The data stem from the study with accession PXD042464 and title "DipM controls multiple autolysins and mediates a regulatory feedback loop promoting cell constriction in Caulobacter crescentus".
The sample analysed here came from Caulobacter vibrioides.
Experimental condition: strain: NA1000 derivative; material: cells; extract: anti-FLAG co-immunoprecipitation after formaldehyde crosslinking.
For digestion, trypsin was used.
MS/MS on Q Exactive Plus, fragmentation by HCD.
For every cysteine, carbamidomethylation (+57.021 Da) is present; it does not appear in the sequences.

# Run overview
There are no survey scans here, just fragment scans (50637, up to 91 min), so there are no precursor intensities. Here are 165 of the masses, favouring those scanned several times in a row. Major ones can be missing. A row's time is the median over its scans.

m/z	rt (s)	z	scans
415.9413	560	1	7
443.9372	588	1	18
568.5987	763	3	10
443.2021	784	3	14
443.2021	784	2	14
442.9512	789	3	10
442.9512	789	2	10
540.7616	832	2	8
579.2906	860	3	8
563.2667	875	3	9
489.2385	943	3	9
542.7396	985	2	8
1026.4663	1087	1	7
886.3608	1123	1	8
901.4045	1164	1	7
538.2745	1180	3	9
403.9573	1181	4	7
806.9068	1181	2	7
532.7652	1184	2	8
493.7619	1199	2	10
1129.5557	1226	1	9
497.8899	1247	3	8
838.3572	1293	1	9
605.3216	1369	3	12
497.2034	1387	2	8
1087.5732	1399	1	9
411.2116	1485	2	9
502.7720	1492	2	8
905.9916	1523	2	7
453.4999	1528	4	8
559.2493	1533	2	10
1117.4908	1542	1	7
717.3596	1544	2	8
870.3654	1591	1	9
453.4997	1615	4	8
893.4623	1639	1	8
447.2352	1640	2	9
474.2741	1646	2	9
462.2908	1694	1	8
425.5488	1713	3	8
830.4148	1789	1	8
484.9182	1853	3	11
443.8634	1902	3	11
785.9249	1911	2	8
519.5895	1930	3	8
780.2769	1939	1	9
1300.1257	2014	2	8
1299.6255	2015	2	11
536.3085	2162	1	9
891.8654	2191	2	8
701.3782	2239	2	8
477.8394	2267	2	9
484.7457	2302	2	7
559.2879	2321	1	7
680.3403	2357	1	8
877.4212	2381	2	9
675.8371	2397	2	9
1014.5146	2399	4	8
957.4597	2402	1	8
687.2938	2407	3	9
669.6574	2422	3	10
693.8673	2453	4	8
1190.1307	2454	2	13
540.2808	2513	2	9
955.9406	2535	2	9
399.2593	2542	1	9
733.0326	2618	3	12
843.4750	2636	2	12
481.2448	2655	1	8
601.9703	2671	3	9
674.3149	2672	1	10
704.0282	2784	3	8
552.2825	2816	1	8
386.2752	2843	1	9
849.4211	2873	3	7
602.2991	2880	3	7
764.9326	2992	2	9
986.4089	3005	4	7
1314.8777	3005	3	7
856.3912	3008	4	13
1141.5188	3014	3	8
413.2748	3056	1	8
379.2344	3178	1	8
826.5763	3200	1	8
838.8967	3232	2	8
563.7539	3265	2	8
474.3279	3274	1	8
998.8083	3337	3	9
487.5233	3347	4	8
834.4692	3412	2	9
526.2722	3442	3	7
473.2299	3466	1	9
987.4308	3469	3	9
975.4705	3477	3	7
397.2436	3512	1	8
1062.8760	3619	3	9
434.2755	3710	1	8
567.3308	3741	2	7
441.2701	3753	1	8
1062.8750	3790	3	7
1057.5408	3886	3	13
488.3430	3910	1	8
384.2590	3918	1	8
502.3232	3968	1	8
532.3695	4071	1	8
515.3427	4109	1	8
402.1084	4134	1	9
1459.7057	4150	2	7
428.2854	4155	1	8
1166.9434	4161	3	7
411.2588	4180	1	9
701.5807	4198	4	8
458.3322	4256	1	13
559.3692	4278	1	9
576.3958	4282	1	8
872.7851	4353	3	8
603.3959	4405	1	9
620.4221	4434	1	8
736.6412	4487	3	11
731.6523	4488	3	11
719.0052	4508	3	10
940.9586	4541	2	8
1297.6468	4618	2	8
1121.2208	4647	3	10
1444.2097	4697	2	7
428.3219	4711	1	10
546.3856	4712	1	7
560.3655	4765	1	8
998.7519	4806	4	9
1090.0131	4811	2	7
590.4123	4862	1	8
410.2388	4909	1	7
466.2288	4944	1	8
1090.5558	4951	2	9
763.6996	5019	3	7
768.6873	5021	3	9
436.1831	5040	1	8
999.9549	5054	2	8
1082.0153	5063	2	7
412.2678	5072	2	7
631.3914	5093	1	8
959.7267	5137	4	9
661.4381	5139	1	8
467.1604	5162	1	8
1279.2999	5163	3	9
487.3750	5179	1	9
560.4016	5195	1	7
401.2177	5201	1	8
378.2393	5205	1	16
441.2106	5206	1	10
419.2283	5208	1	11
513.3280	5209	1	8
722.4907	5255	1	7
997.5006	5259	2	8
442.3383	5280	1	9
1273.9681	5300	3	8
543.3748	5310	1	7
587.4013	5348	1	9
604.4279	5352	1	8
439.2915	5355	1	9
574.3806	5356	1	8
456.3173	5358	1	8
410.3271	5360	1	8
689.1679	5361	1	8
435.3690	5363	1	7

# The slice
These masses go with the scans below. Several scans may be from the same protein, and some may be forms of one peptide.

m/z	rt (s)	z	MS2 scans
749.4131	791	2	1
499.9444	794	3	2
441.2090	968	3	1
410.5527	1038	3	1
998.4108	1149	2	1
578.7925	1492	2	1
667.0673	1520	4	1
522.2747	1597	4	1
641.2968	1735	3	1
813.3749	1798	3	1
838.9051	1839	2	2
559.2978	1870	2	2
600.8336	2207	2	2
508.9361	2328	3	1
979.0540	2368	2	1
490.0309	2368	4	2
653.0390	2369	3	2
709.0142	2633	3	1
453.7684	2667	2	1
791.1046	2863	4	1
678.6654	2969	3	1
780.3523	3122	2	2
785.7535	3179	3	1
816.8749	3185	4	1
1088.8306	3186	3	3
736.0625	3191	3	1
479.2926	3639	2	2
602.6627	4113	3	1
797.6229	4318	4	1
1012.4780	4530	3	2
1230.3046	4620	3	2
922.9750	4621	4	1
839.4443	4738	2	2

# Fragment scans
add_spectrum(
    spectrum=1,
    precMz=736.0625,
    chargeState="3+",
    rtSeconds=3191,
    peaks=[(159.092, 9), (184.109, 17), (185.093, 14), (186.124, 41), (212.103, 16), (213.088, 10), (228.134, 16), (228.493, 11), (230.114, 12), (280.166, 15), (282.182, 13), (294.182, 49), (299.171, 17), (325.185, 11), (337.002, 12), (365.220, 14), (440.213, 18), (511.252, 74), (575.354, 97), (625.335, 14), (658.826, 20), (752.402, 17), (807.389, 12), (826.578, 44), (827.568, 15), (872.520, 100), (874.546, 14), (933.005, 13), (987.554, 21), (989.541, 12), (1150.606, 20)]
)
Peptide: QTINALETGKYDPSLPLAFK, probable, 90%
Protein: Cro/CI-family transcriptional regulator (CCNA_02315, A0A0H3C8R8)
Fragment annotation:
  185.093 int(PS)
  186.124 int(GK)
  212.103 b2-H2O+
  213.088 b2-NH3+
  228.134 int(IN)
  230.114 b2+
  282.182 int(PLA)
  294.182 y2+
  299.171 int(INA)
  325.185 b3-H2O+
  365.220 y3+
  440.213 b4-NH3+
  511.252 b5-NH3+
  575.354 y5+
  658.826 b12-H2O++
  752.402 b7-H2O+
  872.520 y8+
  987.554 y9+

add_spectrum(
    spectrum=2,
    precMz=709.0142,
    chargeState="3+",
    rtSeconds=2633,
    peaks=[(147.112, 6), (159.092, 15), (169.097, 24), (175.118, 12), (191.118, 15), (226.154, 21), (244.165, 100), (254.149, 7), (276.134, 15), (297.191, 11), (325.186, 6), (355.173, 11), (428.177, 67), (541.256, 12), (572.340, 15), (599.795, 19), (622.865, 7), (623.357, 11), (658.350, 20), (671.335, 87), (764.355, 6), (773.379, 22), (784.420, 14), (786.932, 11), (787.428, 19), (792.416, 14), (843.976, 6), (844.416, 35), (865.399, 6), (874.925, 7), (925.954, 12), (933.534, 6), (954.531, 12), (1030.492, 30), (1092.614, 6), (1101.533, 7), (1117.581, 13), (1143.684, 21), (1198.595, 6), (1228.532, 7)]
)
Peptide: AGFTCDVEKYGLLPTNDPK, confident, 99%
Protein: Uncharacterized protein (CCNA_00398, A0A0H3C6R0)
Fragment annotation:
  147.112 y1+
  226.154 y2-H2O+
  244.165 y2+
  276.134 b3+
  428.177 int(PTND)
  671.335 y6+
  784.420 y7+
  874.925 y15++
  954.531 y9+
  1117.581 y10+
  1228.532 b11+
Likely co-fragmented peptide: AFPAWADASPEVR, charge 2, m/z 708.85; its peaks: y1+ 175.118, y6+ 658.350, y7+ 773.379, y8+ 844.416, y9+ 1030.492, y10+ 1101.533

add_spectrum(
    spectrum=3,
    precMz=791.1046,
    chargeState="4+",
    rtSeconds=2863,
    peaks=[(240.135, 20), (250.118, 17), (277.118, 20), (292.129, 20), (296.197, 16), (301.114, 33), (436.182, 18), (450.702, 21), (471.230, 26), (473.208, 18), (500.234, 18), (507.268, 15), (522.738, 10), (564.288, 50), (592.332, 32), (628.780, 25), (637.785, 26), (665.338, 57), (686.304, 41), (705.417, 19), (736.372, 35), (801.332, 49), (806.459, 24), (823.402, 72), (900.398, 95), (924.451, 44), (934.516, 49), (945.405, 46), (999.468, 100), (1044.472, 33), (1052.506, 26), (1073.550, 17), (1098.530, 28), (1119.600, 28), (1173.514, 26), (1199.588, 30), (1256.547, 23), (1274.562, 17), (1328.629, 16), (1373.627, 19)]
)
Peptide: ADNYFEVACDDGKGYIYQQTSATGAFNR, probable, 90%
Protein: Uncharacterized protein (CCNA_00398, A0A0H3C6R0)
Fragment annotation:
  301.114 b3+
  507.268 y4+
  564.288 y5+
  665.338 y6+
  736.372 y7+
  823.402 y8+
  924.451 y9+
  1052.506 y10+
Likely co-fragmented peptide: GREQPFDDVETVVVDNMHER, charge 3, m/z 791.37; its peaks: b4+ 471.230, y5+ 686.304, y6+ 801.332, y7+ 900.398, b8+ 945.405, y8+ 999.468, b9+ 1044.472, y9+ 1098.530, b10+ 1173.514, y10+ 1199.588, b11+ 1274.562, y11+ 1328.629, b12+ 1373.627

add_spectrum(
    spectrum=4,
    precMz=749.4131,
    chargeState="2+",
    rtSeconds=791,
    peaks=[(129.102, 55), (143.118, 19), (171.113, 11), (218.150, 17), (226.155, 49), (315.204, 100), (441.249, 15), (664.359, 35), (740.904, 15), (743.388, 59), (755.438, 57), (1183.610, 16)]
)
Peptide: GIGGGCKLPTNKPKA, probable, 90%
Protein: Uncharacterized protein (CCNA_00398, A0A0H3C6R0)
Fragment annotation:
  143.118 a2+
  171.113 b2+
  218.150 y2+
  226.155 int(KP)
  315.204 y3+
  441.249 int(PTNK)
  664.359 y13++
  740.904 p-NH3++
  743.388 b8+
  755.438 y7+
  1183.610 b12+

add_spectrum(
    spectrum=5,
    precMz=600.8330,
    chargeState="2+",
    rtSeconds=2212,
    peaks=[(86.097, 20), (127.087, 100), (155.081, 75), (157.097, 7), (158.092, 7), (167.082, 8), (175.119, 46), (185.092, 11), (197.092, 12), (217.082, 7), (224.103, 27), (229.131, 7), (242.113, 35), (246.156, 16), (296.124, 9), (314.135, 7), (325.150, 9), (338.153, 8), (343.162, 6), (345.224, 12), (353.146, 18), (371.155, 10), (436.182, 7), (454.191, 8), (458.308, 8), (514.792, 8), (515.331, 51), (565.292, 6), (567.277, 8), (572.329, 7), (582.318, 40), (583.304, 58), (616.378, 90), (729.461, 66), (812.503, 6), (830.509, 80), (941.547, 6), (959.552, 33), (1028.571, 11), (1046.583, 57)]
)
Peptide: GPSETLTGLVAR, confident, 99%
Protein: Conserved hypothetical cytosolic protein (CCNA_01109, A0A0H3C8N6)
Fragment annotation:
  86.097 immonium L/I
  127.087 a2+
  155.081 b2+
  157.097 int(PS-CO)
  158.092 y1-NH3+
  167.082 int(PS-H2O)
  175.119 y1+
  185.092 int(PS)
  217.082 int(SE)
  224.103 b3-H2O+
  229.131 y2-NH3+
  242.113 b3+
  246.156 y2+
  296.124 int(PSE-H2O)
  314.135 int(PSE)
  343.162 a4+
  345.224 y3+
  353.146 b4-H2O+
  371.155 b4+
  454.191 b5-H2O+
  458.308 y4+
  514.792 y10-H2O++
  515.331 y5+
  567.277 b6-H2O+
  616.378 y6+
  729.461 y7+
  812.503 y8-H2O+
  830.509 y8+
  941.547 y9-H2O+
  959.552 y9+
  1028.571 y10-H2O+
  1046.583 y10+

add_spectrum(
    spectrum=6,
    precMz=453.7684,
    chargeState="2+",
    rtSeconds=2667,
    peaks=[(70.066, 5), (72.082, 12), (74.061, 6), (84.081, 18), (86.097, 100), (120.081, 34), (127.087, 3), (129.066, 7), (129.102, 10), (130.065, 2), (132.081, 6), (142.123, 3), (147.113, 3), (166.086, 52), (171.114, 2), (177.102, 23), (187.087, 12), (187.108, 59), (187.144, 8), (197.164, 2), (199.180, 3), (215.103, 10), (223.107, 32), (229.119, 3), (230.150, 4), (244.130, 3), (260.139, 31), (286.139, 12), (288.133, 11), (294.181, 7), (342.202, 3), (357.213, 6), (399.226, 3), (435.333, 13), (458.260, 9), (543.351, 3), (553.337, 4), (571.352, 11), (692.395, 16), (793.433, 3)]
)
Peptide: LTKDLIGF, confident, 99%
Protein: Uncharacterized protein (CCNA_00398, A0A0H3C6R0)
Fragment annotation:
  74.061 immonium T
  84.081 immonium K-NH3
  86.097 immonium L/I
  120.081 immonium F
  166.086 y1+
  171.114 int(IG)
  187.144 a2+
  223.107 y2+
  229.119 int(DL)
  230.150 int(TK)
  244.130 int(KD)
  342.202 int(DLI)
  357.213 int(KDL)
  399.226 int(DLIG)
  458.260 b4+
  553.337 b5-H2O+
  692.395 y6+

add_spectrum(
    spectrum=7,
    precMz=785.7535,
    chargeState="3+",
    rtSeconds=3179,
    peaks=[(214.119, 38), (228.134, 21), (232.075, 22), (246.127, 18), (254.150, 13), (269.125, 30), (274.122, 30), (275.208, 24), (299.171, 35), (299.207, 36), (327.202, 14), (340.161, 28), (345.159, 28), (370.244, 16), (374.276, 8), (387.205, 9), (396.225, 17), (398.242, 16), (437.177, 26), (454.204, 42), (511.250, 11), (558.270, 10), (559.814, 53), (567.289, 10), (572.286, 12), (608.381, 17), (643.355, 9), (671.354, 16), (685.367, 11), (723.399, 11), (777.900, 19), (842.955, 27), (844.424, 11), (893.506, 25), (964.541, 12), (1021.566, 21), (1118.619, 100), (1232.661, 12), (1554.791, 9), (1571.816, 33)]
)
Peptide: VGGLACILPGNANPGAGLDAYVKK, confident, 99%
Protein: Uncharacterized protein (CCNA_00398, A0A0H3C6R0)
Fragment annotation:
  214.119 b3+
  228.134 int(GGL)
  232.075 int(AC)
  246.127 int(CI-CO)
  269.125 int(PGN)
  274.122 int(CI)
  275.208 y2+
  299.171 int(GGLA)
  299.207 a4+
  327.202 b4+
  340.161 int(PGNA)
  345.159 int(LAC)
  370.244 a5+
  374.276 y3+
  387.205 int(CIL)
  396.225 int(PGAGL)
  398.242 b5+
  454.204 int(PGNAN)
  511.250 int(PGAGLD)
  558.270 b6+
  559.814 y11++
  608.381 y5+
  643.355 a7+
  671.354 b7+
  723.399 y6+
  777.900 y16-NH3++
  842.955 y17++
  893.506 y8+
  964.541 y9+
  1021.566 y10+
  1118.619 y11+
  1232.661 y12+
  1554.791 y16-NH3+
  1571.816 y16+

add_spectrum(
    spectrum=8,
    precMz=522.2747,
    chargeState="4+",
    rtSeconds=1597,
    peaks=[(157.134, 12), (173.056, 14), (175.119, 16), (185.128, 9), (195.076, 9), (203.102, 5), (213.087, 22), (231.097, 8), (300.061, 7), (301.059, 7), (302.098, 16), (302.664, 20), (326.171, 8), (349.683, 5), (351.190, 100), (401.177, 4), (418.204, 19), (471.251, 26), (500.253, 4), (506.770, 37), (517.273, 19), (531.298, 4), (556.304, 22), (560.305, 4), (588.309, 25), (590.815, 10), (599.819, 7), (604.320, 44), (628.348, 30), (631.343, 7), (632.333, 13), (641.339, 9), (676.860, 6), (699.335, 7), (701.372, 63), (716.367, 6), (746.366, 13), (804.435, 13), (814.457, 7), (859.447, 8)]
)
Peptide: RGVSTGFVHAVSTAQAVQDR, confident, 99%
Protein: Conserved hypothetical cytosolic protein (CCNA_01109, A0A0H3C8N6)
Fragment annotation:
  175.119 y1+
  349.683 y6-H2O++
  401.177 y3-NH3+
  418.204 y3+
  471.251 b9++
  506.770 b10++
  517.273 y4+
  556.304 b11++
  588.309 y5+
  590.815 b12-H2O++
  599.819 b12++
  641.339 b13-H2O++
  676.860 b14-H2O++
  699.335 y6-NH3+
  716.367 y6+
  804.435 b8+

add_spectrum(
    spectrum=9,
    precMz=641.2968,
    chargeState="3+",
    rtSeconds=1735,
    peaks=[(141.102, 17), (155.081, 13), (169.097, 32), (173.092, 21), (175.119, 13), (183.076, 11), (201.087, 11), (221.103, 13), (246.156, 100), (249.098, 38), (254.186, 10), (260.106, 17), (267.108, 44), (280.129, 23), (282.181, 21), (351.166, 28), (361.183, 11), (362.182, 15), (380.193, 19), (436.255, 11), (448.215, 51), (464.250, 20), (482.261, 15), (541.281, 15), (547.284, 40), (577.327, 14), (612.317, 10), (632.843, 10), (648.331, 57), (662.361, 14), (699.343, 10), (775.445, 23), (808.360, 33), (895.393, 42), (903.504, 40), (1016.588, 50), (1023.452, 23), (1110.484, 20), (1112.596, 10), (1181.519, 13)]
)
Peptide: EAPAIMQASGASCTVSDAR, confident, 99%
Protein: Uncharacterized protein (CCNA_00398, A0A0H3C6R0)
Fragment annotation:
  141.102 int(AP-CO)
  169.097 int(AP)
  173.092 a2+
  175.119 y1+
  183.076 b2-H2O+
  201.087 b2+
  246.156 y2+
  260.106 int(MQ)
  280.129 b3-H2O+
  282.181 int(PAI)
  351.166 b4-H2O+
  361.183 y3+
  448.215 y4+
  464.250 b5-H2O+
  482.261 b5+
  541.281 int(PAIMQ)
  547.284 y5+
  612.317 int(PAIMQA)
  648.331 y6+
  808.360 y7+
  895.393 y8+
  1023.452 y10+
  1110.484 y11+
  1181.519 y12+

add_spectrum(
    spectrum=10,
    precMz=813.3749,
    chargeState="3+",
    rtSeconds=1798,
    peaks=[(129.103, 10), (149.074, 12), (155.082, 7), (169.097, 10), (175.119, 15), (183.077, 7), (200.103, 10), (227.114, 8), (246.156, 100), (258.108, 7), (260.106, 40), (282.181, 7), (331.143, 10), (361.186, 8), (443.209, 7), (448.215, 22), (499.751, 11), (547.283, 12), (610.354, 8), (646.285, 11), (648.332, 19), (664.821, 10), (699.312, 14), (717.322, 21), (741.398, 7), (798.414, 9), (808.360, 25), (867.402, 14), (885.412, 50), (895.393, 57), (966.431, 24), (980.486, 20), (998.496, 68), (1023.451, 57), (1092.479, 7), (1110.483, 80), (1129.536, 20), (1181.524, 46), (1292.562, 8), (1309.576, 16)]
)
Against scan 9, the neutral mass is about 516.23 Da heavier. The peaks in common include scan 9's y4+, y5+, y6+, y7+, y8+, y10+, y11+ and y12+. Moved by the same mass: that scan's b2+ to 717.322 (b7+ here), b5+ to 998.496 (b10+ here).
Peptide: EAGMKEAPAIMQASGASCTVSDAR, confident, 99%
Protein: Uncharacterized protein (CCNA_00398, A0A0H3C6R0)
Fragment annotation:
  169.097 int(AP)
  175.119 y1+
  183.077 b2-H2O+
  200.103 int(QA)
  246.156 y2+
  258.108 b3+
  260.106 int(MQ)
  282.181 int(PAI)
  331.143 int(MQA)
  361.186 y3+
  443.209 b9++
  448.215 y4+
  499.751 b10++
  547.283 y5+
  646.285 b6+
  648.332 y6+
  664.821 b13++
  699.312 b7-H2O+
  717.322 b7+
  808.360 y7+
  867.402 b9-H2O+
  885.412 b9+
  895.393 y8+
  966.431 y9+
  980.486 b10-H2O+
  998.496 b10+
  1023.451 y10+
  1092.479 y11-H2O+
  1110.483 y11+
  1129.536 b11+
  1181.524 y12+
  1292.562 y13-NH3+
  1309.576 y13+

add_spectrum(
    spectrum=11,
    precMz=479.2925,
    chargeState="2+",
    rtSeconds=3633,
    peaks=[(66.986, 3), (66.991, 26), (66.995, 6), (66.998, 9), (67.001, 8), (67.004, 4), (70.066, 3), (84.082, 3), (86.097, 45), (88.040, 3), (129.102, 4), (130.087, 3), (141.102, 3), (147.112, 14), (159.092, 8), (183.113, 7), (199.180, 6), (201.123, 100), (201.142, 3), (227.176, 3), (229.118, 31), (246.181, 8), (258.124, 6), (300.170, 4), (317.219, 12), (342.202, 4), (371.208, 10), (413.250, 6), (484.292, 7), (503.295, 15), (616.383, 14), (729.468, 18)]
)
Peptide: DLLLWAVK, confident, 99%
Protein: Conserved hypothetical cytosolic protein (CCNA_01109, A0A0H3C8N6)
Fragment annotation:
  84.082 immonium K-NH3
  86.097 immonium L/I
  88.040 a1+
  129.102 y1-H2O+
  130.087 y1-NH3+
  147.112 y1+
  159.092 immonium W
  199.180 int(LL-CO)
  201.123 a2+
  227.176 int(LL)
  229.118 b2+
  246.181 y2+
  258.124 int(WA)
  300.170 int(LW)
  317.219 y3+
  342.202 b3+
  371.208 int(LWA)
  484.292 int(LLWA)
  503.295 y4+
  616.383 y5+
  729.468 y6+

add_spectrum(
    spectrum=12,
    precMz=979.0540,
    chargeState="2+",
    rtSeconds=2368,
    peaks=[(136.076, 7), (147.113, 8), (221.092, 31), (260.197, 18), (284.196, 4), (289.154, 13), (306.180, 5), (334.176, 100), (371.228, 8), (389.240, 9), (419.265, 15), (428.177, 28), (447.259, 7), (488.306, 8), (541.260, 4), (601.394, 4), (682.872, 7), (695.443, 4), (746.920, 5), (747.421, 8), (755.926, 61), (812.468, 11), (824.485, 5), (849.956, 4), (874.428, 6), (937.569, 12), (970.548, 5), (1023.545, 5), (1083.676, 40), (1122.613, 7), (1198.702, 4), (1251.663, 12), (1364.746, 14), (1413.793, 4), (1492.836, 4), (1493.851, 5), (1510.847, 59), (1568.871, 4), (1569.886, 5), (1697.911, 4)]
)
Peptide: YGLLPTNDPKKEIVELK, confident, 99%
Protein: Uncharacterized protein (CCNA_00398, A0A0H3C6R0)
Fragment annotation:
  136.076 immonium Y
  147.113 y1+
  221.092 b2+
  260.197 y2+
  284.196 int(GLL)
  306.180 a3+
  334.176 b3+
  371.228 y3-H2O+
  389.240 y3+
  419.265 a4+
  428.177 int(PTND)
  447.259 b4+
  488.306 y4+
  601.394 y5+
  695.443 int(PKKEIV)
  746.920 y13-H2O++
  747.421 y13-H2O++ M+1
  755.926 y13++
  812.468 y14++
  874.428 b8+
  970.548 p-NH3++
  1083.676 y9+
  1198.702 y10+
  1413.793 y12+
  1492.836 y13-H2O+
  1493.851 y13-H2O+ M+1
  1510.847 y13+
  1568.871 b14+
  1569.886 b14+ M+1
  1697.911 b15+

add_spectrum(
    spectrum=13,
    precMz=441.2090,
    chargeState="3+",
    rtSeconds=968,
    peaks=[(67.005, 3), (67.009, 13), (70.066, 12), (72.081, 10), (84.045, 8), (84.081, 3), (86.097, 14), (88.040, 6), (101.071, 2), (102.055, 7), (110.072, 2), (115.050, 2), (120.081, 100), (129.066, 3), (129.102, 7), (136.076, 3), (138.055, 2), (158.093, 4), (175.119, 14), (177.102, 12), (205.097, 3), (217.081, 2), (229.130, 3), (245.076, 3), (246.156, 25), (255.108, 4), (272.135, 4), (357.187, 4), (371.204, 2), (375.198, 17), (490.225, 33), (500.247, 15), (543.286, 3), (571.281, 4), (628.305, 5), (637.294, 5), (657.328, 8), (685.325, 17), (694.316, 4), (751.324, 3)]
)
Peptide: DRVEAGGFDEAR, confident, 99%
Protein: Conserved hypothetical cytosolic protein (CCNA_01109, A0A0H3C8N6)
Fragment annotation:
  72.081 immonium V
  84.045 immonium E-H2O
  88.040 a1+
  101.071 int(AG-CO)
  102.055 immonium E
  115.050 int(GG)
  120.081 immonium F
  129.066 int(AG)
  158.093 y1-NH3+
  175.119 y1+
  177.102 b3-H2O++
  205.097 int(GF)
  217.081 int(DE-CO)
  229.130 y2-NH3+
  245.076 int(DE)
  246.156 y2+
  255.108 b2-NH3+
  272.135 b2+
  357.187 y3-H2O+
  371.204 b3+
  375.198 y3+
  490.225 y4+
  500.247 b4+
  543.286 a5+
  571.281 b5+
  628.305 b6+
  637.294 y5+
  657.328 a7+
  685.325 b7+
  694.316 y6+

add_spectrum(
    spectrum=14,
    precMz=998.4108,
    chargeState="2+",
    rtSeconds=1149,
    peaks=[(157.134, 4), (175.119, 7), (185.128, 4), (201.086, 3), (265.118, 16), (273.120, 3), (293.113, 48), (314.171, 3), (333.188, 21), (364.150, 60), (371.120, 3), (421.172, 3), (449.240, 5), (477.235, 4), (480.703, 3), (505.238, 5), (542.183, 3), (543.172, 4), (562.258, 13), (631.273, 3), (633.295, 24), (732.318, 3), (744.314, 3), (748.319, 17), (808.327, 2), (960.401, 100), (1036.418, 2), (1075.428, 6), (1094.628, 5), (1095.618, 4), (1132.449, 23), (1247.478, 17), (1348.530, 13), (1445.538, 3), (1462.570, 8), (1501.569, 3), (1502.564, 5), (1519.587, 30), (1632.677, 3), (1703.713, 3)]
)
Peptide: YEALGNTDGDPDDAGGDSAR, confident, 99%
Protein: Conserved hypothetical cytosolic protein (CCNA_01109, A0A0H3C8N6)
Fragment annotation:
  157.134 int(AL-CO)
  175.119 y1+
  185.128 int(AL)
  201.086 int(EA)
  265.118 a2+
  273.120 int(GNT)
  293.113 b2+
  314.171 int(EAL)
  333.188 y3+
  364.150 b3+
  449.240 a4+
  477.235 b4+
  480.703 y10++
  505.238 y5+
  562.258 y6+
  631.273 b6-NH3+
  633.295 y7+
  732.318 b7-NH3+
  748.319 y8+
  808.327 y17-NH3++
  960.401 y10+
  1036.418 b10+
  1075.428 y11+
  1132.449 y12+
  1247.478 y13+
  1348.530 y14+
  1445.538 y15-NH3+
  1462.570 y15+
  1501.569 y16-H2O+
  1502.564 y16-NH3+
  1519.587 y16+
  1632.677 y17+
  1703.713 y18+

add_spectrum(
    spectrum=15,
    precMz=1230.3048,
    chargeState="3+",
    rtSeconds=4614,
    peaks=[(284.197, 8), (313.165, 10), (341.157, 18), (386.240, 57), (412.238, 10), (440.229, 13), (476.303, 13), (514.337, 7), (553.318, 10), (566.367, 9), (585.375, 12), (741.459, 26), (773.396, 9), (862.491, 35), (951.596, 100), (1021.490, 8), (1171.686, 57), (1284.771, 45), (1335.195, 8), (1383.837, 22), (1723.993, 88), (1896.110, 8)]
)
Peptide: IIGSTDTEGFIEVACSDGLPGWVLGYPIGVAKPAAK, probable, 90%
Protein: Uncharacterized protein (CCNA_00398, A0A0H3C6R0)
Fragment annotation:
  284.197 b3+
  386.240 y4+
  440.229 int(PGWV)
  476.303 y10++
  514.337 y5+
  553.318 int(PGWVL)
  566.367 int(PIGVAK)
  585.375 y6+
  741.459 y8+
  862.491 y17++
  951.596 y10+
  1021.490 b10+
  1171.686 y12+
  1284.771 y13+
  1383.837 y14+
  1723.993 y17+

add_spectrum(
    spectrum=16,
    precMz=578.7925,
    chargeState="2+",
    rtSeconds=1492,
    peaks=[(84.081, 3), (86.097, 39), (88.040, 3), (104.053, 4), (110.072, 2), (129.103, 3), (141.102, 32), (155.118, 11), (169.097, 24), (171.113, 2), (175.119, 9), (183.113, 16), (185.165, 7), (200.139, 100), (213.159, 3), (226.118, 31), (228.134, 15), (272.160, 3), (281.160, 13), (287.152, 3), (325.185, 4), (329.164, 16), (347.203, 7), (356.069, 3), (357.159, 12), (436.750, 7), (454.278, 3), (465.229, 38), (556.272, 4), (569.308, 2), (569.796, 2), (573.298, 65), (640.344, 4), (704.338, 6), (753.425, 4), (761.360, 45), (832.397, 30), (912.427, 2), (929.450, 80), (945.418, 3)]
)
Peptide: NLPAGMPEATR, confident, 99%
Protein: Conserved hypothetical cytosolic protein (CCNA_01109, A0A0H3C8N6)
Fragment annotation:
  86.097 immonium L/I
  104.053 immonium M
  141.102 int(PA-CO)
  169.097 int(PA)
  175.119 y1+
  200.139 a2+
  226.118 int(PAG)
  228.134 b2+
  287.152 y5++
  325.185 b3+
  347.203 y3+
  357.159 int(PAGM)
  465.229 y9++
  556.272 y5-NH3+
  573.298 y5+
  704.338 y6+
  761.360 y7+
  832.397 y8+
  912.427 y9-NH3+
  929.450 y9+

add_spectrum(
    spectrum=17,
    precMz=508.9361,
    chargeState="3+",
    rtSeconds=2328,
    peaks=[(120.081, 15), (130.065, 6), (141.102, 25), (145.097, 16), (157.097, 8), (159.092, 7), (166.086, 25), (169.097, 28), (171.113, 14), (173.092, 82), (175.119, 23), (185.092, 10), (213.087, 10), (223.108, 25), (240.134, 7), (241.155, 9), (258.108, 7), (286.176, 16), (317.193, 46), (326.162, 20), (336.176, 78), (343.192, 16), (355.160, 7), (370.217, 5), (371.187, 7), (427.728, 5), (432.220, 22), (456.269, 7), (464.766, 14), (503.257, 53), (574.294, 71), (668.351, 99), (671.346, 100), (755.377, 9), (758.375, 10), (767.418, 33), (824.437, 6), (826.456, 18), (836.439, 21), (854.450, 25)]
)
Peptide: WRLPDVSPAADAAR, confident, 99%
Protein: Conserved hypothetical cytosolic protein (CCNA_01109, A0A0H3C8N6)
Fragment annotation:
  141.102 int(PA-CO)
  157.097 int(SP-CO)
  159.092 immonium W
  169.097 int(PA)
  175.119 y1+
  185.092 int(SP)
  213.087 int(PD)
  240.134 int(PAA)
  258.108 int(AAD)
  317.193 y3+
  326.162 b2-NH3+
  336.176 y7++
  355.160 int(PAAD)
  427.728 b7++
  432.220 y4+
  456.269 b3+
  503.257 y5+
  574.294 y6+
  668.351 b5+
  671.346 y7+
  758.375 y8+
  767.418 b6+
  826.456 a7+
  836.439 b7-H2O+
  854.450 b7+

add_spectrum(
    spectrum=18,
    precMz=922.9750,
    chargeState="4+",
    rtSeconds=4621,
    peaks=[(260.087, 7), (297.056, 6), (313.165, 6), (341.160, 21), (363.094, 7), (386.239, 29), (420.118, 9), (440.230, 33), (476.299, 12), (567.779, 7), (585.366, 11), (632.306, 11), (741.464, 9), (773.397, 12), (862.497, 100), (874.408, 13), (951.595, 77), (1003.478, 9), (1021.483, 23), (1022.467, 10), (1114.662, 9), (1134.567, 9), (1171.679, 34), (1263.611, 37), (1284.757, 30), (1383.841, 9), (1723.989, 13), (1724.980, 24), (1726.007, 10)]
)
Same neutral mass as scan 15, in a different charge state and at about the same time. Shared peaks include scan 15's y8+, y10+, y10++, y12+, y13+, y14+, y17+ and y17++.
Peptide: IIGSTDTEGFIEVACSDGLPGWVLGYPIGVAKPAAK, probable, 90%
Protein: Uncharacterized protein (CCNA_00398, A0A0H3C6R0)
Fragment annotation:
  260.087 int(SDG)
  341.160 int(PGW)
  363.094 int(CSD)
  386.239 y4+
  420.118 int(CSDG)
  440.230 int(PGWV)
  476.299 y10++
  585.366 y6+
  741.464 y8+
  862.497 y17++
  874.408 b9+
  951.595 y10+
  1003.478 b10-H2O+
  1021.483 b10+
  1114.662 y11+
  1134.567 b11+
  1171.679 y12+
  1263.611 b12+
  1284.757 y13+
  1383.841 y14+
  1723.989 y17+
  1724.980 y17+ M+1

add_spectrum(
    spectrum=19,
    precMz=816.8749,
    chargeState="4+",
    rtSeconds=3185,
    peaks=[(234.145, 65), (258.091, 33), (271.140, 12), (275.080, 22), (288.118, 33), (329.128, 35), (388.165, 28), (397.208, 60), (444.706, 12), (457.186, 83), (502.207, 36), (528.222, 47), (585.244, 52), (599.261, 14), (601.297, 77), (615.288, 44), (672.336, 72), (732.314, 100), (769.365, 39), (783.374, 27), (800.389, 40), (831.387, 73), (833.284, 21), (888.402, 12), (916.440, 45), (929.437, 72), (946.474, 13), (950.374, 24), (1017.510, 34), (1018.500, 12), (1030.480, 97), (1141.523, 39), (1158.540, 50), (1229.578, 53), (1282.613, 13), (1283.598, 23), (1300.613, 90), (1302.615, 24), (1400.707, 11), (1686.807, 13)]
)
Peptide: AIPCAQAGFVGGGCTMTDAVAAQTEQAGFYSK, probable, 90%
Protein: Uncharacterized protein (CCNA_00398, A0A0H3C6R0)
Fragment annotation:
  234.145 y2+
  258.091 int(PC)
  271.140 int(AQA)
  275.080 int(GGC)
  288.118 int(TDA)
  329.128 int(PCA)
  397.208 y3+
  457.186 int(PCAQ)
  528.222 int(PCAQA)
  585.244 int(PCAQAG)
  601.297 y5+
  615.288 y11++
  672.336 y6+
  769.365 b8+
  783.374 y7-NH3+
  800.389 y7+
  916.440 b9+
  929.437 y8+
  1030.480 y9+
  1141.523 y10-NH3+
  1158.540 y10+
  1229.578 y11+
  1282.613 y12-H2O+
  1283.598 y12-NH3+
  1300.613 y12+
  1686.807 y16+

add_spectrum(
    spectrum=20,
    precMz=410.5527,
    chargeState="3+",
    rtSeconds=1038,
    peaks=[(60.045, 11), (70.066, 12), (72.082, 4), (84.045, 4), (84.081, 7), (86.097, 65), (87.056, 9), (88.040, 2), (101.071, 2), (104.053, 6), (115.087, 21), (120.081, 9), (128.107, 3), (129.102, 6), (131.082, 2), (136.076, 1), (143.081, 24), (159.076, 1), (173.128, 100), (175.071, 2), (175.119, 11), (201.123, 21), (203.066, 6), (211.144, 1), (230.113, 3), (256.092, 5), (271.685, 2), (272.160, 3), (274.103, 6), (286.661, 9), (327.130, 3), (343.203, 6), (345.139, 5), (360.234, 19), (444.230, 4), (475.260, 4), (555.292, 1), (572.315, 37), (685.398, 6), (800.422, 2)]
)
Peptide: SLAASDLPDGKR, confident, 99%
Protein: Conserved hypothetical cytosolic protein (CCNA_01109, A0A0H3C8N6)
Fragment annotation:
  60.045 a1+
  70.066 immonium P
  84.081 immonium K-NH3
  86.097 immonium L/I
  88.040 immonium D
  115.087 int(AA-CO)
  131.082 int(AS-CO)
  143.081 int(AA)
  159.076 int(AS)
  173.128 a2+
  175.071 int(SD-CO)
  175.119 y1+
  201.123 b2+
  203.066 int(SD)
  211.144 int(LP)
  230.113 int(AAS)
  256.092 int(ASD-H2O)
  272.160 b3+
  274.103 int(ASD)
  286.661 y5++
  345.139 int(AASD)
  360.234 y3+
  444.230 y8++
  475.260 y4+
  555.292 y5-NH3+
  572.315 y5+
  685.398 y6+
  800.422 y7+

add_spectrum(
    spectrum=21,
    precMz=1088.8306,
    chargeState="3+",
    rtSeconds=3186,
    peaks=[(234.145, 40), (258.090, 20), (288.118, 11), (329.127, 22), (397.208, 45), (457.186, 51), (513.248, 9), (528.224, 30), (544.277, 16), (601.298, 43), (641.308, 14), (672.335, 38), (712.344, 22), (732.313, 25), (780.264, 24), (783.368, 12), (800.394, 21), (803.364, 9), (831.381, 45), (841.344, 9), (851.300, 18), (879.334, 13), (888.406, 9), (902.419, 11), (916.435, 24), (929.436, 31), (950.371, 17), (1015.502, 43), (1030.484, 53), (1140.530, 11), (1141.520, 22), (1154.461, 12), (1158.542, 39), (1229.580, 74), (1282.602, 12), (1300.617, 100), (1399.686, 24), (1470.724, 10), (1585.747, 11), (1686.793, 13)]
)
The same neutral mass as scan 19, at another charge and at about the same time. The peaks in common include scan 19's y6+, y7+, y8+, y9+, y10+, y11+, y12+ and y16+.
Peptide: AIPCAQAGFVGGGCTMTDAVAAQTEQAGFYSK, confident, 99%
Protein: Uncharacterized protein (CCNA_00398, A0A0H3C6R0)
Fragment annotation:
  234.145 y2+
  258.090 int(PC)
  288.118 int(TDA)
  329.127 int(PCA)
  397.208 y3+
  457.186 int(PCAQ)
  513.248 b5+
  528.224 int(PCAQA)
  544.277 y4+
  601.298 y5+
  641.308 b6+
  672.335 y6+
  712.344 b7+
  783.368 y7-NH3+
  800.394 y7+
  916.435 b9+
  929.436 y8+
  1015.502 b10+
  1030.484 y9+
  1140.530 y10-H2O+
  1141.520 y10-NH3+
  1158.542 y10+
  1229.580 y11+
  1282.602 y12-H2O+
  1300.617 y12+
  1399.686 y13+
  1470.724 y14+
  1585.747 y15+
  1686.793 y16+

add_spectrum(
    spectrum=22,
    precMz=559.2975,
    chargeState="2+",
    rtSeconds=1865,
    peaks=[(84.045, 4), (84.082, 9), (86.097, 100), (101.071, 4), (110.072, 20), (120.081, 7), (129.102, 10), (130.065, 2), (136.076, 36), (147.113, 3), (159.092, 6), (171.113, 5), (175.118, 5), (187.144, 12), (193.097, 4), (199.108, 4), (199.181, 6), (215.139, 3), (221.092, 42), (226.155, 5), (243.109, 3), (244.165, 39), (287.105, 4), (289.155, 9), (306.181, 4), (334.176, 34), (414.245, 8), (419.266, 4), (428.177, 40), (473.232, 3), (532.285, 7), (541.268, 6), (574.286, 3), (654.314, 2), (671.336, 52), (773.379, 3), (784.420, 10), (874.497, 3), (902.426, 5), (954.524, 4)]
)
Relative to scan 12, the neutral mass is about 839.51 Da lighter. The peaks in common include scan 12's b2+, b3+ and y1+. Shifted by that mass: that scan's y9+ to 244.165 (y2+ here), y12+ to 574.286 (y5+ here), y13+ to 671.336 (y6+ here).
Peptide: YGLLPTNDPK, confident, 99%
Protein: Uncharacterized protein (CCNA_00398, A0A0H3C6R0)
Fragment annotation:
  84.082 immonium K-NH3
  86.097 immonium L/I
  129.102 y1-H2O+
  136.076 immonium Y
  147.113 y1+
  171.113 int(GL)
  193.097 a2+
  199.108 int(PT)
  221.092 b2+
  226.155 y2-H2O+
  244.165 y2+
  306.181 a3+
  334.176 b3+
  428.177 int(PTND)
  473.232 y4+
  574.286 y5+
  654.314 y6-NH3+
  671.336 y6+
  784.420 y7+
  954.524 y9+

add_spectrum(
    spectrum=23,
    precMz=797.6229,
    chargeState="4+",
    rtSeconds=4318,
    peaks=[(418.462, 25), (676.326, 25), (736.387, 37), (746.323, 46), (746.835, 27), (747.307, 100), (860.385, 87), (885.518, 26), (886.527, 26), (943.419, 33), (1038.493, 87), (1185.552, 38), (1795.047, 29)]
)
Peptide: LIHDTAAEHDWSDLDPSVFGNMFEEALK, possible, 60%
Protein: site-specific DNA-methyltransferase (adenine-specific) (CCNA_00869, A0A0H3C6H9), if the peptide is right
Fragment annotation:
  736.387 y6+
  746.323 b13++
  860.385 b15++
  943.419 b17-H2O++
  1038.493 y9+
  1185.552 y10+

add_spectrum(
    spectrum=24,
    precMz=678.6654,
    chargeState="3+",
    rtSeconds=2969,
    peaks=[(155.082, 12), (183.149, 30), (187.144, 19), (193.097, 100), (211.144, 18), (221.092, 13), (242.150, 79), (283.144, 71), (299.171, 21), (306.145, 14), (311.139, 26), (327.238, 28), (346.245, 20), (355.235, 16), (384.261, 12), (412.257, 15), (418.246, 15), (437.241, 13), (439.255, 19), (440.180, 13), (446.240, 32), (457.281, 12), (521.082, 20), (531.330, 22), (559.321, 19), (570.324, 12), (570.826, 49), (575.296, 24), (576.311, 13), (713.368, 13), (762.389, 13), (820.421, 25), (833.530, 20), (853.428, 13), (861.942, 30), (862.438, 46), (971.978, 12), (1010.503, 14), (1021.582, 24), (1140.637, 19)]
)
Peptide: YFEVACNEGMGFALVAKK, probable, 90%
Protein: Uncharacterized protein (CCNA_00398, A0A0H3C6R0)
Fragment annotation:
  283.144 a2+
  311.139 b2+
  346.245 y3+
  355.235 int(ALVA)
  440.180 b3+
  833.530 y8+
  853.428 y16-H2O++
  862.438 y16++
  1021.582 y10+

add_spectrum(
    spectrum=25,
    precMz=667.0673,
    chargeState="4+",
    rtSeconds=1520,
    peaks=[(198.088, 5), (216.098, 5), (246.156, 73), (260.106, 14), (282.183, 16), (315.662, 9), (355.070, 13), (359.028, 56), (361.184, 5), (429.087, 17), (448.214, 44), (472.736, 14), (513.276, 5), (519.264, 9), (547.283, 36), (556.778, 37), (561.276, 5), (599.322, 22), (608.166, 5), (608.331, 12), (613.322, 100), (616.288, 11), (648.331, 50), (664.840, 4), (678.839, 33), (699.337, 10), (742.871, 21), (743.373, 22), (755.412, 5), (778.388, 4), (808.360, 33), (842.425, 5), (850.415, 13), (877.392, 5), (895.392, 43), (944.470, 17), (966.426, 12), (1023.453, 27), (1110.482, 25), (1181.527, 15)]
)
Relative to scan 10, the neutral mass is about 227.14 Da heavier. Recurring here: that scan's y5+, y6+, y7+, y8+, y9+, y10+, y11+ and y12+. Shifted by that mass, divided by the ion's charge: that scan's b7+ to 944.470 (b9+ here), b9++ to 556.778 (b11++ here), b10++ to 613.322 (b12++ here), b13++ to 778.388 (b15++ here).
Peptide: AREAGMKEAPAIMQASGASCTVSDAR, confident, 99%
Protein: Uncharacterized protein (CCNA_00398, A0A0H3C6R0)
Fragment annotation:
  216.098 y4-NH3++
  246.156 y2+
  260.106 int(MQ)
  282.183 int(PAI)
  315.662 y6-H2O++
  361.184 y3+
  448.214 y4+
  472.736 b9++
  519.264 b15+++
  547.283 y5+
  556.778 b11++
  613.322 b12++
  616.288 b6+
  648.331 y6+
  678.839 b13++
  742.871 b14++
  743.373 b14++ M+1
  778.388 b15++
  808.360 y7+
  850.415 b17++
  895.392 y8+
  944.470 b9+
  966.426 y9+
  1023.453 y10+
  1110.482 y11+
  1181.527 y12+

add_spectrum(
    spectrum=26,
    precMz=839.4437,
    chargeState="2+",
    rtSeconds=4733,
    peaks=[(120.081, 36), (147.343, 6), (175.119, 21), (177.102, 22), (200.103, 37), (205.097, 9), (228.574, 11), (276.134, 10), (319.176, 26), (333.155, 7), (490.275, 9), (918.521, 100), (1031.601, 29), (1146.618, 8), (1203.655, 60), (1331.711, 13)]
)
Peptide: AAGFQGDLPAFIAMLR, confident, 99%
Protein: Conserved hypothetical cytosolic protein (CCNA_01109, A0A0H3C8N6)
Fragment annotation:
  120.081 immonium F
  175.119 y1+
  177.102 int(GF-CO)
  200.103 b3+
  205.097 int(GF)
  276.134 int(FQ)
  333.155 int(GFQ)
  490.275 y4+
  918.521 y8+
  1031.601 y9+
  1146.618 y10+
  1203.655 y11+
  1331.711 y12+

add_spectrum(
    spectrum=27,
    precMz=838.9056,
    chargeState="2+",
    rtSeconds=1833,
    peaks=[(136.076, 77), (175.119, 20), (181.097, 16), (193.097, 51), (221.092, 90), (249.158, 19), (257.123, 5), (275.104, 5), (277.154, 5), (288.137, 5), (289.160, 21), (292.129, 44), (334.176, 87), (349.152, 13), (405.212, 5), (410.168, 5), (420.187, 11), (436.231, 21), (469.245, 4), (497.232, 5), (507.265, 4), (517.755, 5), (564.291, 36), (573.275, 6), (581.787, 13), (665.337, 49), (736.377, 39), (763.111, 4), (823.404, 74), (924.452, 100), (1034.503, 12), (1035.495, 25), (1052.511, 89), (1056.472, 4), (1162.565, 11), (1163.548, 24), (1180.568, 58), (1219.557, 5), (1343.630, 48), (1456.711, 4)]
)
Relative to scan 3, this peptide measures about 1484.59 Da lighter. The peaks in common include that scan's y4+, y5+, y6+, y7+, y8+, y9+ and y10+.
Peptide: GYIYQQTSATGAFNR, confident, 99%
Protein: Uncharacterized protein (CCNA_00398, A0A0H3C6R0)
Fragment annotation:
  136.076 immonium Y
  175.119 y1+
  193.097 a2+
  221.092 b2+
  249.158 int(YI-CO)
  257.123 int(QQ)
  277.154 int(YI)
  289.160 y2+
  292.129 int(YQ)
  334.176 b3+
  405.212 int(IYQ)
  420.187 int(YQQ)
  436.231 y3+
  469.245 a4+
  497.232 b4+
  507.265 y4+
  517.755 y10-H2O++
  564.291 y5+
  581.787 y11-H2O++
  665.337 y6+
  736.377 y7+
  823.404 y8+
  924.452 y9+
  1034.503 y10-H2O+
  1035.495 y10-NH3+
  1052.511 y10+
  1162.565 y11-H2O+
  1163.548 y11-NH3+
  1180.568 y11+
  1343.630 y12+
  1456.711 y13+

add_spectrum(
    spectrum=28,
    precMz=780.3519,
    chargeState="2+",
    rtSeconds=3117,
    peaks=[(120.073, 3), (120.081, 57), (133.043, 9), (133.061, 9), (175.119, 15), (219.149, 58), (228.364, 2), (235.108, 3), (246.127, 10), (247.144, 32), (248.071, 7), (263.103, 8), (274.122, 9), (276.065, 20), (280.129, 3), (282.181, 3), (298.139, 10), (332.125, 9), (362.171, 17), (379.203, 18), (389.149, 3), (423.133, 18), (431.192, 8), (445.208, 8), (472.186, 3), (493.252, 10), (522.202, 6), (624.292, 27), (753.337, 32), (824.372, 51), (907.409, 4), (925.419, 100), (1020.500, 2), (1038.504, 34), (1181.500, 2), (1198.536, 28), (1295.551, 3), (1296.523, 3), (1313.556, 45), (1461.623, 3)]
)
Peptide: VFDCLTAEMNGFR, confident, 99%
Protein: Uncharacterized protein (CCNA_00398, A0A0H3C6R0)
Fragment annotation:
  120.081 immonium F
  133.043 immonium C(cam)
  175.119 y1+
  219.149 a2+
  235.108 int(FD-CO)
  246.127 int(CL-CO)
  247.144 b2+
  248.071 int(DC-CO)
  263.103 int(FD)
  274.122 int(CL)
  276.065 int(DC)
  332.125 int(AEM)
  362.171 b3+
  389.149 int(DCL)
  423.133 int(FDC)
  493.252 y4+
  522.202 b4+
  624.292 y5+
  753.337 y6+
  824.372 y7+
  907.409 y8-H2O+
  925.419 y8+
  1020.500 y9-H2O+
  1038.504 y9+
  1181.500 b10+
  1198.536 y10+
  1295.551 y11-H2O+
  1296.523 y11-NH3+
  1313.556 y11+

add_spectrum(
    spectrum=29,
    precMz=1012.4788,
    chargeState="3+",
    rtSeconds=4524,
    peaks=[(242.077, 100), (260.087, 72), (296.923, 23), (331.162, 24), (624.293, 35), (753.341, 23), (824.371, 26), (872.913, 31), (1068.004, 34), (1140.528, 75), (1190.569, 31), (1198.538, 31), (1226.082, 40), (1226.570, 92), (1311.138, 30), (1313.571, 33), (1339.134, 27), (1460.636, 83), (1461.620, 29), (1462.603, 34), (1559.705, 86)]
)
Relative to scan 28, this peptide measures about 1475.73 Da heavier. Shared peaks include that scan's y5+, y6+, y7+, y10+ and y11+.
Peptide: GSDVGGIAVFTATDGKVFDCLTAEMNGFR, probable, 90%
Protein: Uncharacterized protein (CCNA_00398, A0A0H3C6R0)
Fragment annotation:
  242.077 b3-H2O+
  260.087 b3+
  624.293 y5+
  753.341 y6+
  824.371 y7+
  872.913 y15++
  1140.528 y20++
  1198.538 y10+
  1313.571 y11+
  1339.134 y25++
  1460.636 y12+
  1559.705 y13+

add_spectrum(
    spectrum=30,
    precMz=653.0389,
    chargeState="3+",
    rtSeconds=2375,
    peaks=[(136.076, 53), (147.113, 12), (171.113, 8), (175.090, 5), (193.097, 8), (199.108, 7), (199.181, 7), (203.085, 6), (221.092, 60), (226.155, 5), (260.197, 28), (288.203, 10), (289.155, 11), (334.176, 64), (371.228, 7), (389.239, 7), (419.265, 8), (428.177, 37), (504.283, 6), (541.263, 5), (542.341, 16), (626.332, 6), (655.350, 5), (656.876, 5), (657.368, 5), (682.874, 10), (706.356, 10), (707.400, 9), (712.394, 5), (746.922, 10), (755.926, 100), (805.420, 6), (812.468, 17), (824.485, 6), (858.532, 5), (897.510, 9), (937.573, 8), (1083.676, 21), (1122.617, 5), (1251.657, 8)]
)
Same neutral mass as scan 12, in a different charge state and at about the same time. Recurring here: scan 12's b2+, b3+, y1+, y2+, y3+, y9+, y13++ and y14++.
Peptide: YGLLPTNDPKKEIVELK, confident, 99%
Protein: Uncharacterized protein (CCNA_00398, A0A0H3C6R0)
Fragment annotation:
  136.076 immonium Y
  147.113 y1+
  171.113 int(GL)
  193.097 a2+
  199.108 int(PT)
  221.092 b2+
  226.155 int(PK)
  260.197 y2+
  334.176 b3+
  371.228 y3-H2O+
  389.239 y3+
  428.177 int(PTND)
  542.341 y9++
  656.876 y11++
  707.400 y12++
  746.922 y13-H2O++
  755.926 y13++
  812.468 y14++
  858.532 y7+
  1083.676 y9+

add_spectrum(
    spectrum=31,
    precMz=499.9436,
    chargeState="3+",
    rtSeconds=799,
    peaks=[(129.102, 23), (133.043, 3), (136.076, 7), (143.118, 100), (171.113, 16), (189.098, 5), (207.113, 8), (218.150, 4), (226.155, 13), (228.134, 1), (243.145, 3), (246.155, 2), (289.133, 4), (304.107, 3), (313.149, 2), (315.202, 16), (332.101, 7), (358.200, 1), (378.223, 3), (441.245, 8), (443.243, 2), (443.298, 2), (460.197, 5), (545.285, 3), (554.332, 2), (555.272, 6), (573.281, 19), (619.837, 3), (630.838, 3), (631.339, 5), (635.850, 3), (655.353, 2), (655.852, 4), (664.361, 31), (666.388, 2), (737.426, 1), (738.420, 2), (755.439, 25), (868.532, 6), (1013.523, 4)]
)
The same neutral mass as scan 4, in a different charge state and at about the same time. Shared peaks include that scan's b2+, y2+, y3+, y7+ and y13++.
Peptide: GIGGGCKLPTNKPKA, confident, 99%
Protein: Uncharacterized protein (CCNA_00398, A0A0H3C6R0)
Fragment annotation:
  133.043 immonium C(cam)
  143.118 a2+
  171.113 b2+
  218.150 y2+
  226.155 int(KP)
  228.134 b3+
  243.145 int(NK)
  289.133 int(CK)
  313.149 int(PTN)
  315.202 y3+
  332.101 int(GGGC)
  378.223 y7++
  441.245 int(PTNK)
  443.243 y13+++
  443.298 y4+
  635.850 y12++
  655.353 y13-H2O++
  655.852 y13-NH3++
  664.361 y13++
  737.426 y7-H2O+
  738.420 y7-NH3+
  755.439 y7+
  868.532 y8+

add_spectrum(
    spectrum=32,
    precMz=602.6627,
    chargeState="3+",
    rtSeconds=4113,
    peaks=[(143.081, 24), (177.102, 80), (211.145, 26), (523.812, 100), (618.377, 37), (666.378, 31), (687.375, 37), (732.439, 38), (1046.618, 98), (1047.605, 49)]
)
Peptide: AAGFQGDLPAFIAMLRK, probable, 90%
Protein: Conserved hypothetical cytosolic protein (CCNA_01109, A0A0H3C8N6)
Fragment annotation:
  143.081 b2+
  211.145 int(LP)
  523.812 y9++
  618.377 y5+
  666.378 y12++
  1046.618 y9+

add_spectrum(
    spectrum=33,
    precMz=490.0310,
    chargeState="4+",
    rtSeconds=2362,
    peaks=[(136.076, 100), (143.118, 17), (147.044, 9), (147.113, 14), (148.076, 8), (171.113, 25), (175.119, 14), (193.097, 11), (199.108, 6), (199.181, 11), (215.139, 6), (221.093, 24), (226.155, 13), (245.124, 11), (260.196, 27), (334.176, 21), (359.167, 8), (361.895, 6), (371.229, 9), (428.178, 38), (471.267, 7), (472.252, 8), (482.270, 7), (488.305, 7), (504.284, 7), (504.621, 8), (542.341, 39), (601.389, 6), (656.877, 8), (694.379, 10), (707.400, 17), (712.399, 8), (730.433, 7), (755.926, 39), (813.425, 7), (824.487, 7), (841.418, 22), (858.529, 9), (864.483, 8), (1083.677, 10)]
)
The same neutral mass as scan 30, at another charge and at about the same time. Recurring here: scan 30's y1+, y2+, y7+, y9+, y9++, y11++, y12++ and y13++.
Peptide: YGLLPTNDPKKEIVELK, confident, 99%
Protein: Uncharacterized protein (CCNA_00398, A0A0H3C6R0)
Fragment annotation:
  136.076 immonium Y
  143.118 int(GL-CO)
  147.113 y1+
  171.113 int(GL)
  193.097 a2+
  199.108 int(PT)
  221.093 b2+
  226.155 int(PK)
  260.196 y2+
  334.176 b3+
  361.895 y9+++
  371.229 y3-H2O+
  428.178 int(PTND)
  488.305 y4+
  504.284 y13+++
  504.621 y13+++ M+1
  542.341 y9++
  601.389 y5+
  656.877 y11++
  707.400 y12++
  730.433 y6+
  755.926 y13++
  858.529 y7+
  1083.677 y9+

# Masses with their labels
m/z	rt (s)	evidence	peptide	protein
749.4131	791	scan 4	GIGGGCKLPTNKPKA	Uncharacterized protein (A0A0H3C6R0)
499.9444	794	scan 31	GIGGGCKLPTNKPKA	Uncharacterized protein (A0A0H3C6R0)
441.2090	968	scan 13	DRVEAGGFDEAR	Conserved hypothetical cytosolic protein (A0A0H3C8N6)
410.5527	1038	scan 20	SLAASDLPDGKR	Conserved hypothetical cytosolic protein (A0A0H3C8N6)
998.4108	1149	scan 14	YEALGNTDGDPDDAGGDSAR	Conserved hypothetical cytosolic protein (A0A0H3C8N6)
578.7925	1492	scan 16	NLPAGMPEATR	Conserved hypothetical cytosolic protein (A0A0H3C8N6)
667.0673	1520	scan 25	AREAGMKEAPAIMQASGASCTVSDAR	Uncharacterized protein (A0A0H3C6R0)
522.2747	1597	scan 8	RGVSTGFVHAVSTAQAVQDR	Conserved hypothetical cytosolic protein (A0A0H3C8N6)
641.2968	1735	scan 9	EAPAIMQASGASCTVSDAR	Uncharacterized protein (A0A0H3C6R0)
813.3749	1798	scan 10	EAGMKEAPAIMQASGASCTVSDAR	Uncharacterized protein (A0A0H3C6R0)
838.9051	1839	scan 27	GYIYQQTSATGAFNR	Uncharacterized protein (A0A0H3C6R0)
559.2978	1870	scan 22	YGLLPTNDPK	Uncharacterized protein (A0A0H3C6R0)
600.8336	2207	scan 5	GPSETLTGLVAR	Conserved hypothetical cytosolic protein (A0A0H3C8N6)
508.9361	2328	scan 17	WRLPDVSPAADAAR	Conserved hypothetical cytosolic protein (A0A0H3C8N6)
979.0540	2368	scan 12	YGLLPTNDPKKEIVELK	Uncharacterized protein (A0A0H3C6R0)
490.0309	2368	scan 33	YGLLPTNDPKKEIVELK	Uncharacterized protein (A0A0H3C6R0)
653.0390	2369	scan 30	YGLLPTNDPKKEIVELK	Uncharacterized protein (A0A0H3C6R0)
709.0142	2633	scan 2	AGFTCDVEKYGLLPTNDPK	Uncharacterized protein (A0A0H3C6R0)
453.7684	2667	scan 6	LTKDLIGF	Uncharacterized protein (A0A0H3C6R0)
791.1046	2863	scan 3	ADNYFEVACDDGKGYIYQQTSATGAFNR	Uncharacterized protein (A0A0H3C6R0)
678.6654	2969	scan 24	YFEVACNEGMGFALVAKK	Uncharacterized protein (A0A0H3C6R0)
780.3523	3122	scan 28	VFDCLTAEMNGFR	Uncharacterized protein (A0A0H3C6R0)
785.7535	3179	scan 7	VGGLACILPGNANPGAGLDAYVKK	Uncharacterized protein (A0A0H3C6R0)
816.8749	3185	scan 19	AIPCAQAGFVGGGCTMTDAVAAQTEQAGFYSK	Uncharacterized protein (A0A0H3C6R0)
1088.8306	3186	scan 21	AIPCAQAGFVGGGCTMTDAVAAQTEQAGFYSK	Uncharacterized protein (A0A0H3C6R0)
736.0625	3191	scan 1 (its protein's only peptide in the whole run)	QTINALETGKYDPSLPLAFK	Cro/CI-family transcriptional regulator (A0A0H3C8R8) (rests on one peptide)
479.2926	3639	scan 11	DLLLWAVK	Conserved hypothetical cytosolic protein (A0A0H3C8N6)
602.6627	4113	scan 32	AAGFQGDLPAFIAMLRK	Conserved hypothetical cytosolic protein (A0A0H3C8N6)
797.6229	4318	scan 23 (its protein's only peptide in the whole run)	LIHDTAAEHDWSDLDPSVFGNMFEEALK (uncertain)	site-specific DNA-methyltransferase (adenine-specific) (A0A0H3C6H9), if the peptide is right (rests on one peptide)
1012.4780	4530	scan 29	GSDVGGIAVFTATDGKVFDCLTAEMNGFR	Uncharacterized protein (A0A0H3C6R0)
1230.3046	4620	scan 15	IIGSTDTEGFIEVACSDGLPGWVLGYPIGVAKPAAK	Uncharacterized protein (A0A0H3C6R0)
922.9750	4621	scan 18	IIGSTDTEGFIEVACSDGLPGWVLGYPIGVAKPAAK	Uncharacterized protein (A0A0H3C6R0)
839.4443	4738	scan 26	AAGFQGDLPAFIAMLR	Conserved hypothetical cytosolic protein (A0A0H3C8N6)

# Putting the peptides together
- Scans 2, 3, 4, 6, 7, 9, 10, 12, 15, 18, 19, 21, 22, 24, 25, 27, 28, 29, 30, 31 and 33: 16 peptides of Uncharacterized protein (CCNA_00398, A0A0H3C6R0). These scans cover residues 42-67, 79-96, 117-140, 241-300, 305-330, 333-361, 374-381, 393-428 and 438-452 of its 452 residues.
- Scans 5, 8, 11, 13, 14, 16, 17, 20, 26 and 32: 10 peptides of Conserved hypothetical cytosolic protein (CCNA_01109, A0A0H3C8N6). These scans cover residues 27-72, 100-119, 170-189, 209-219, 256-267 and 307-323 of its 596 residues.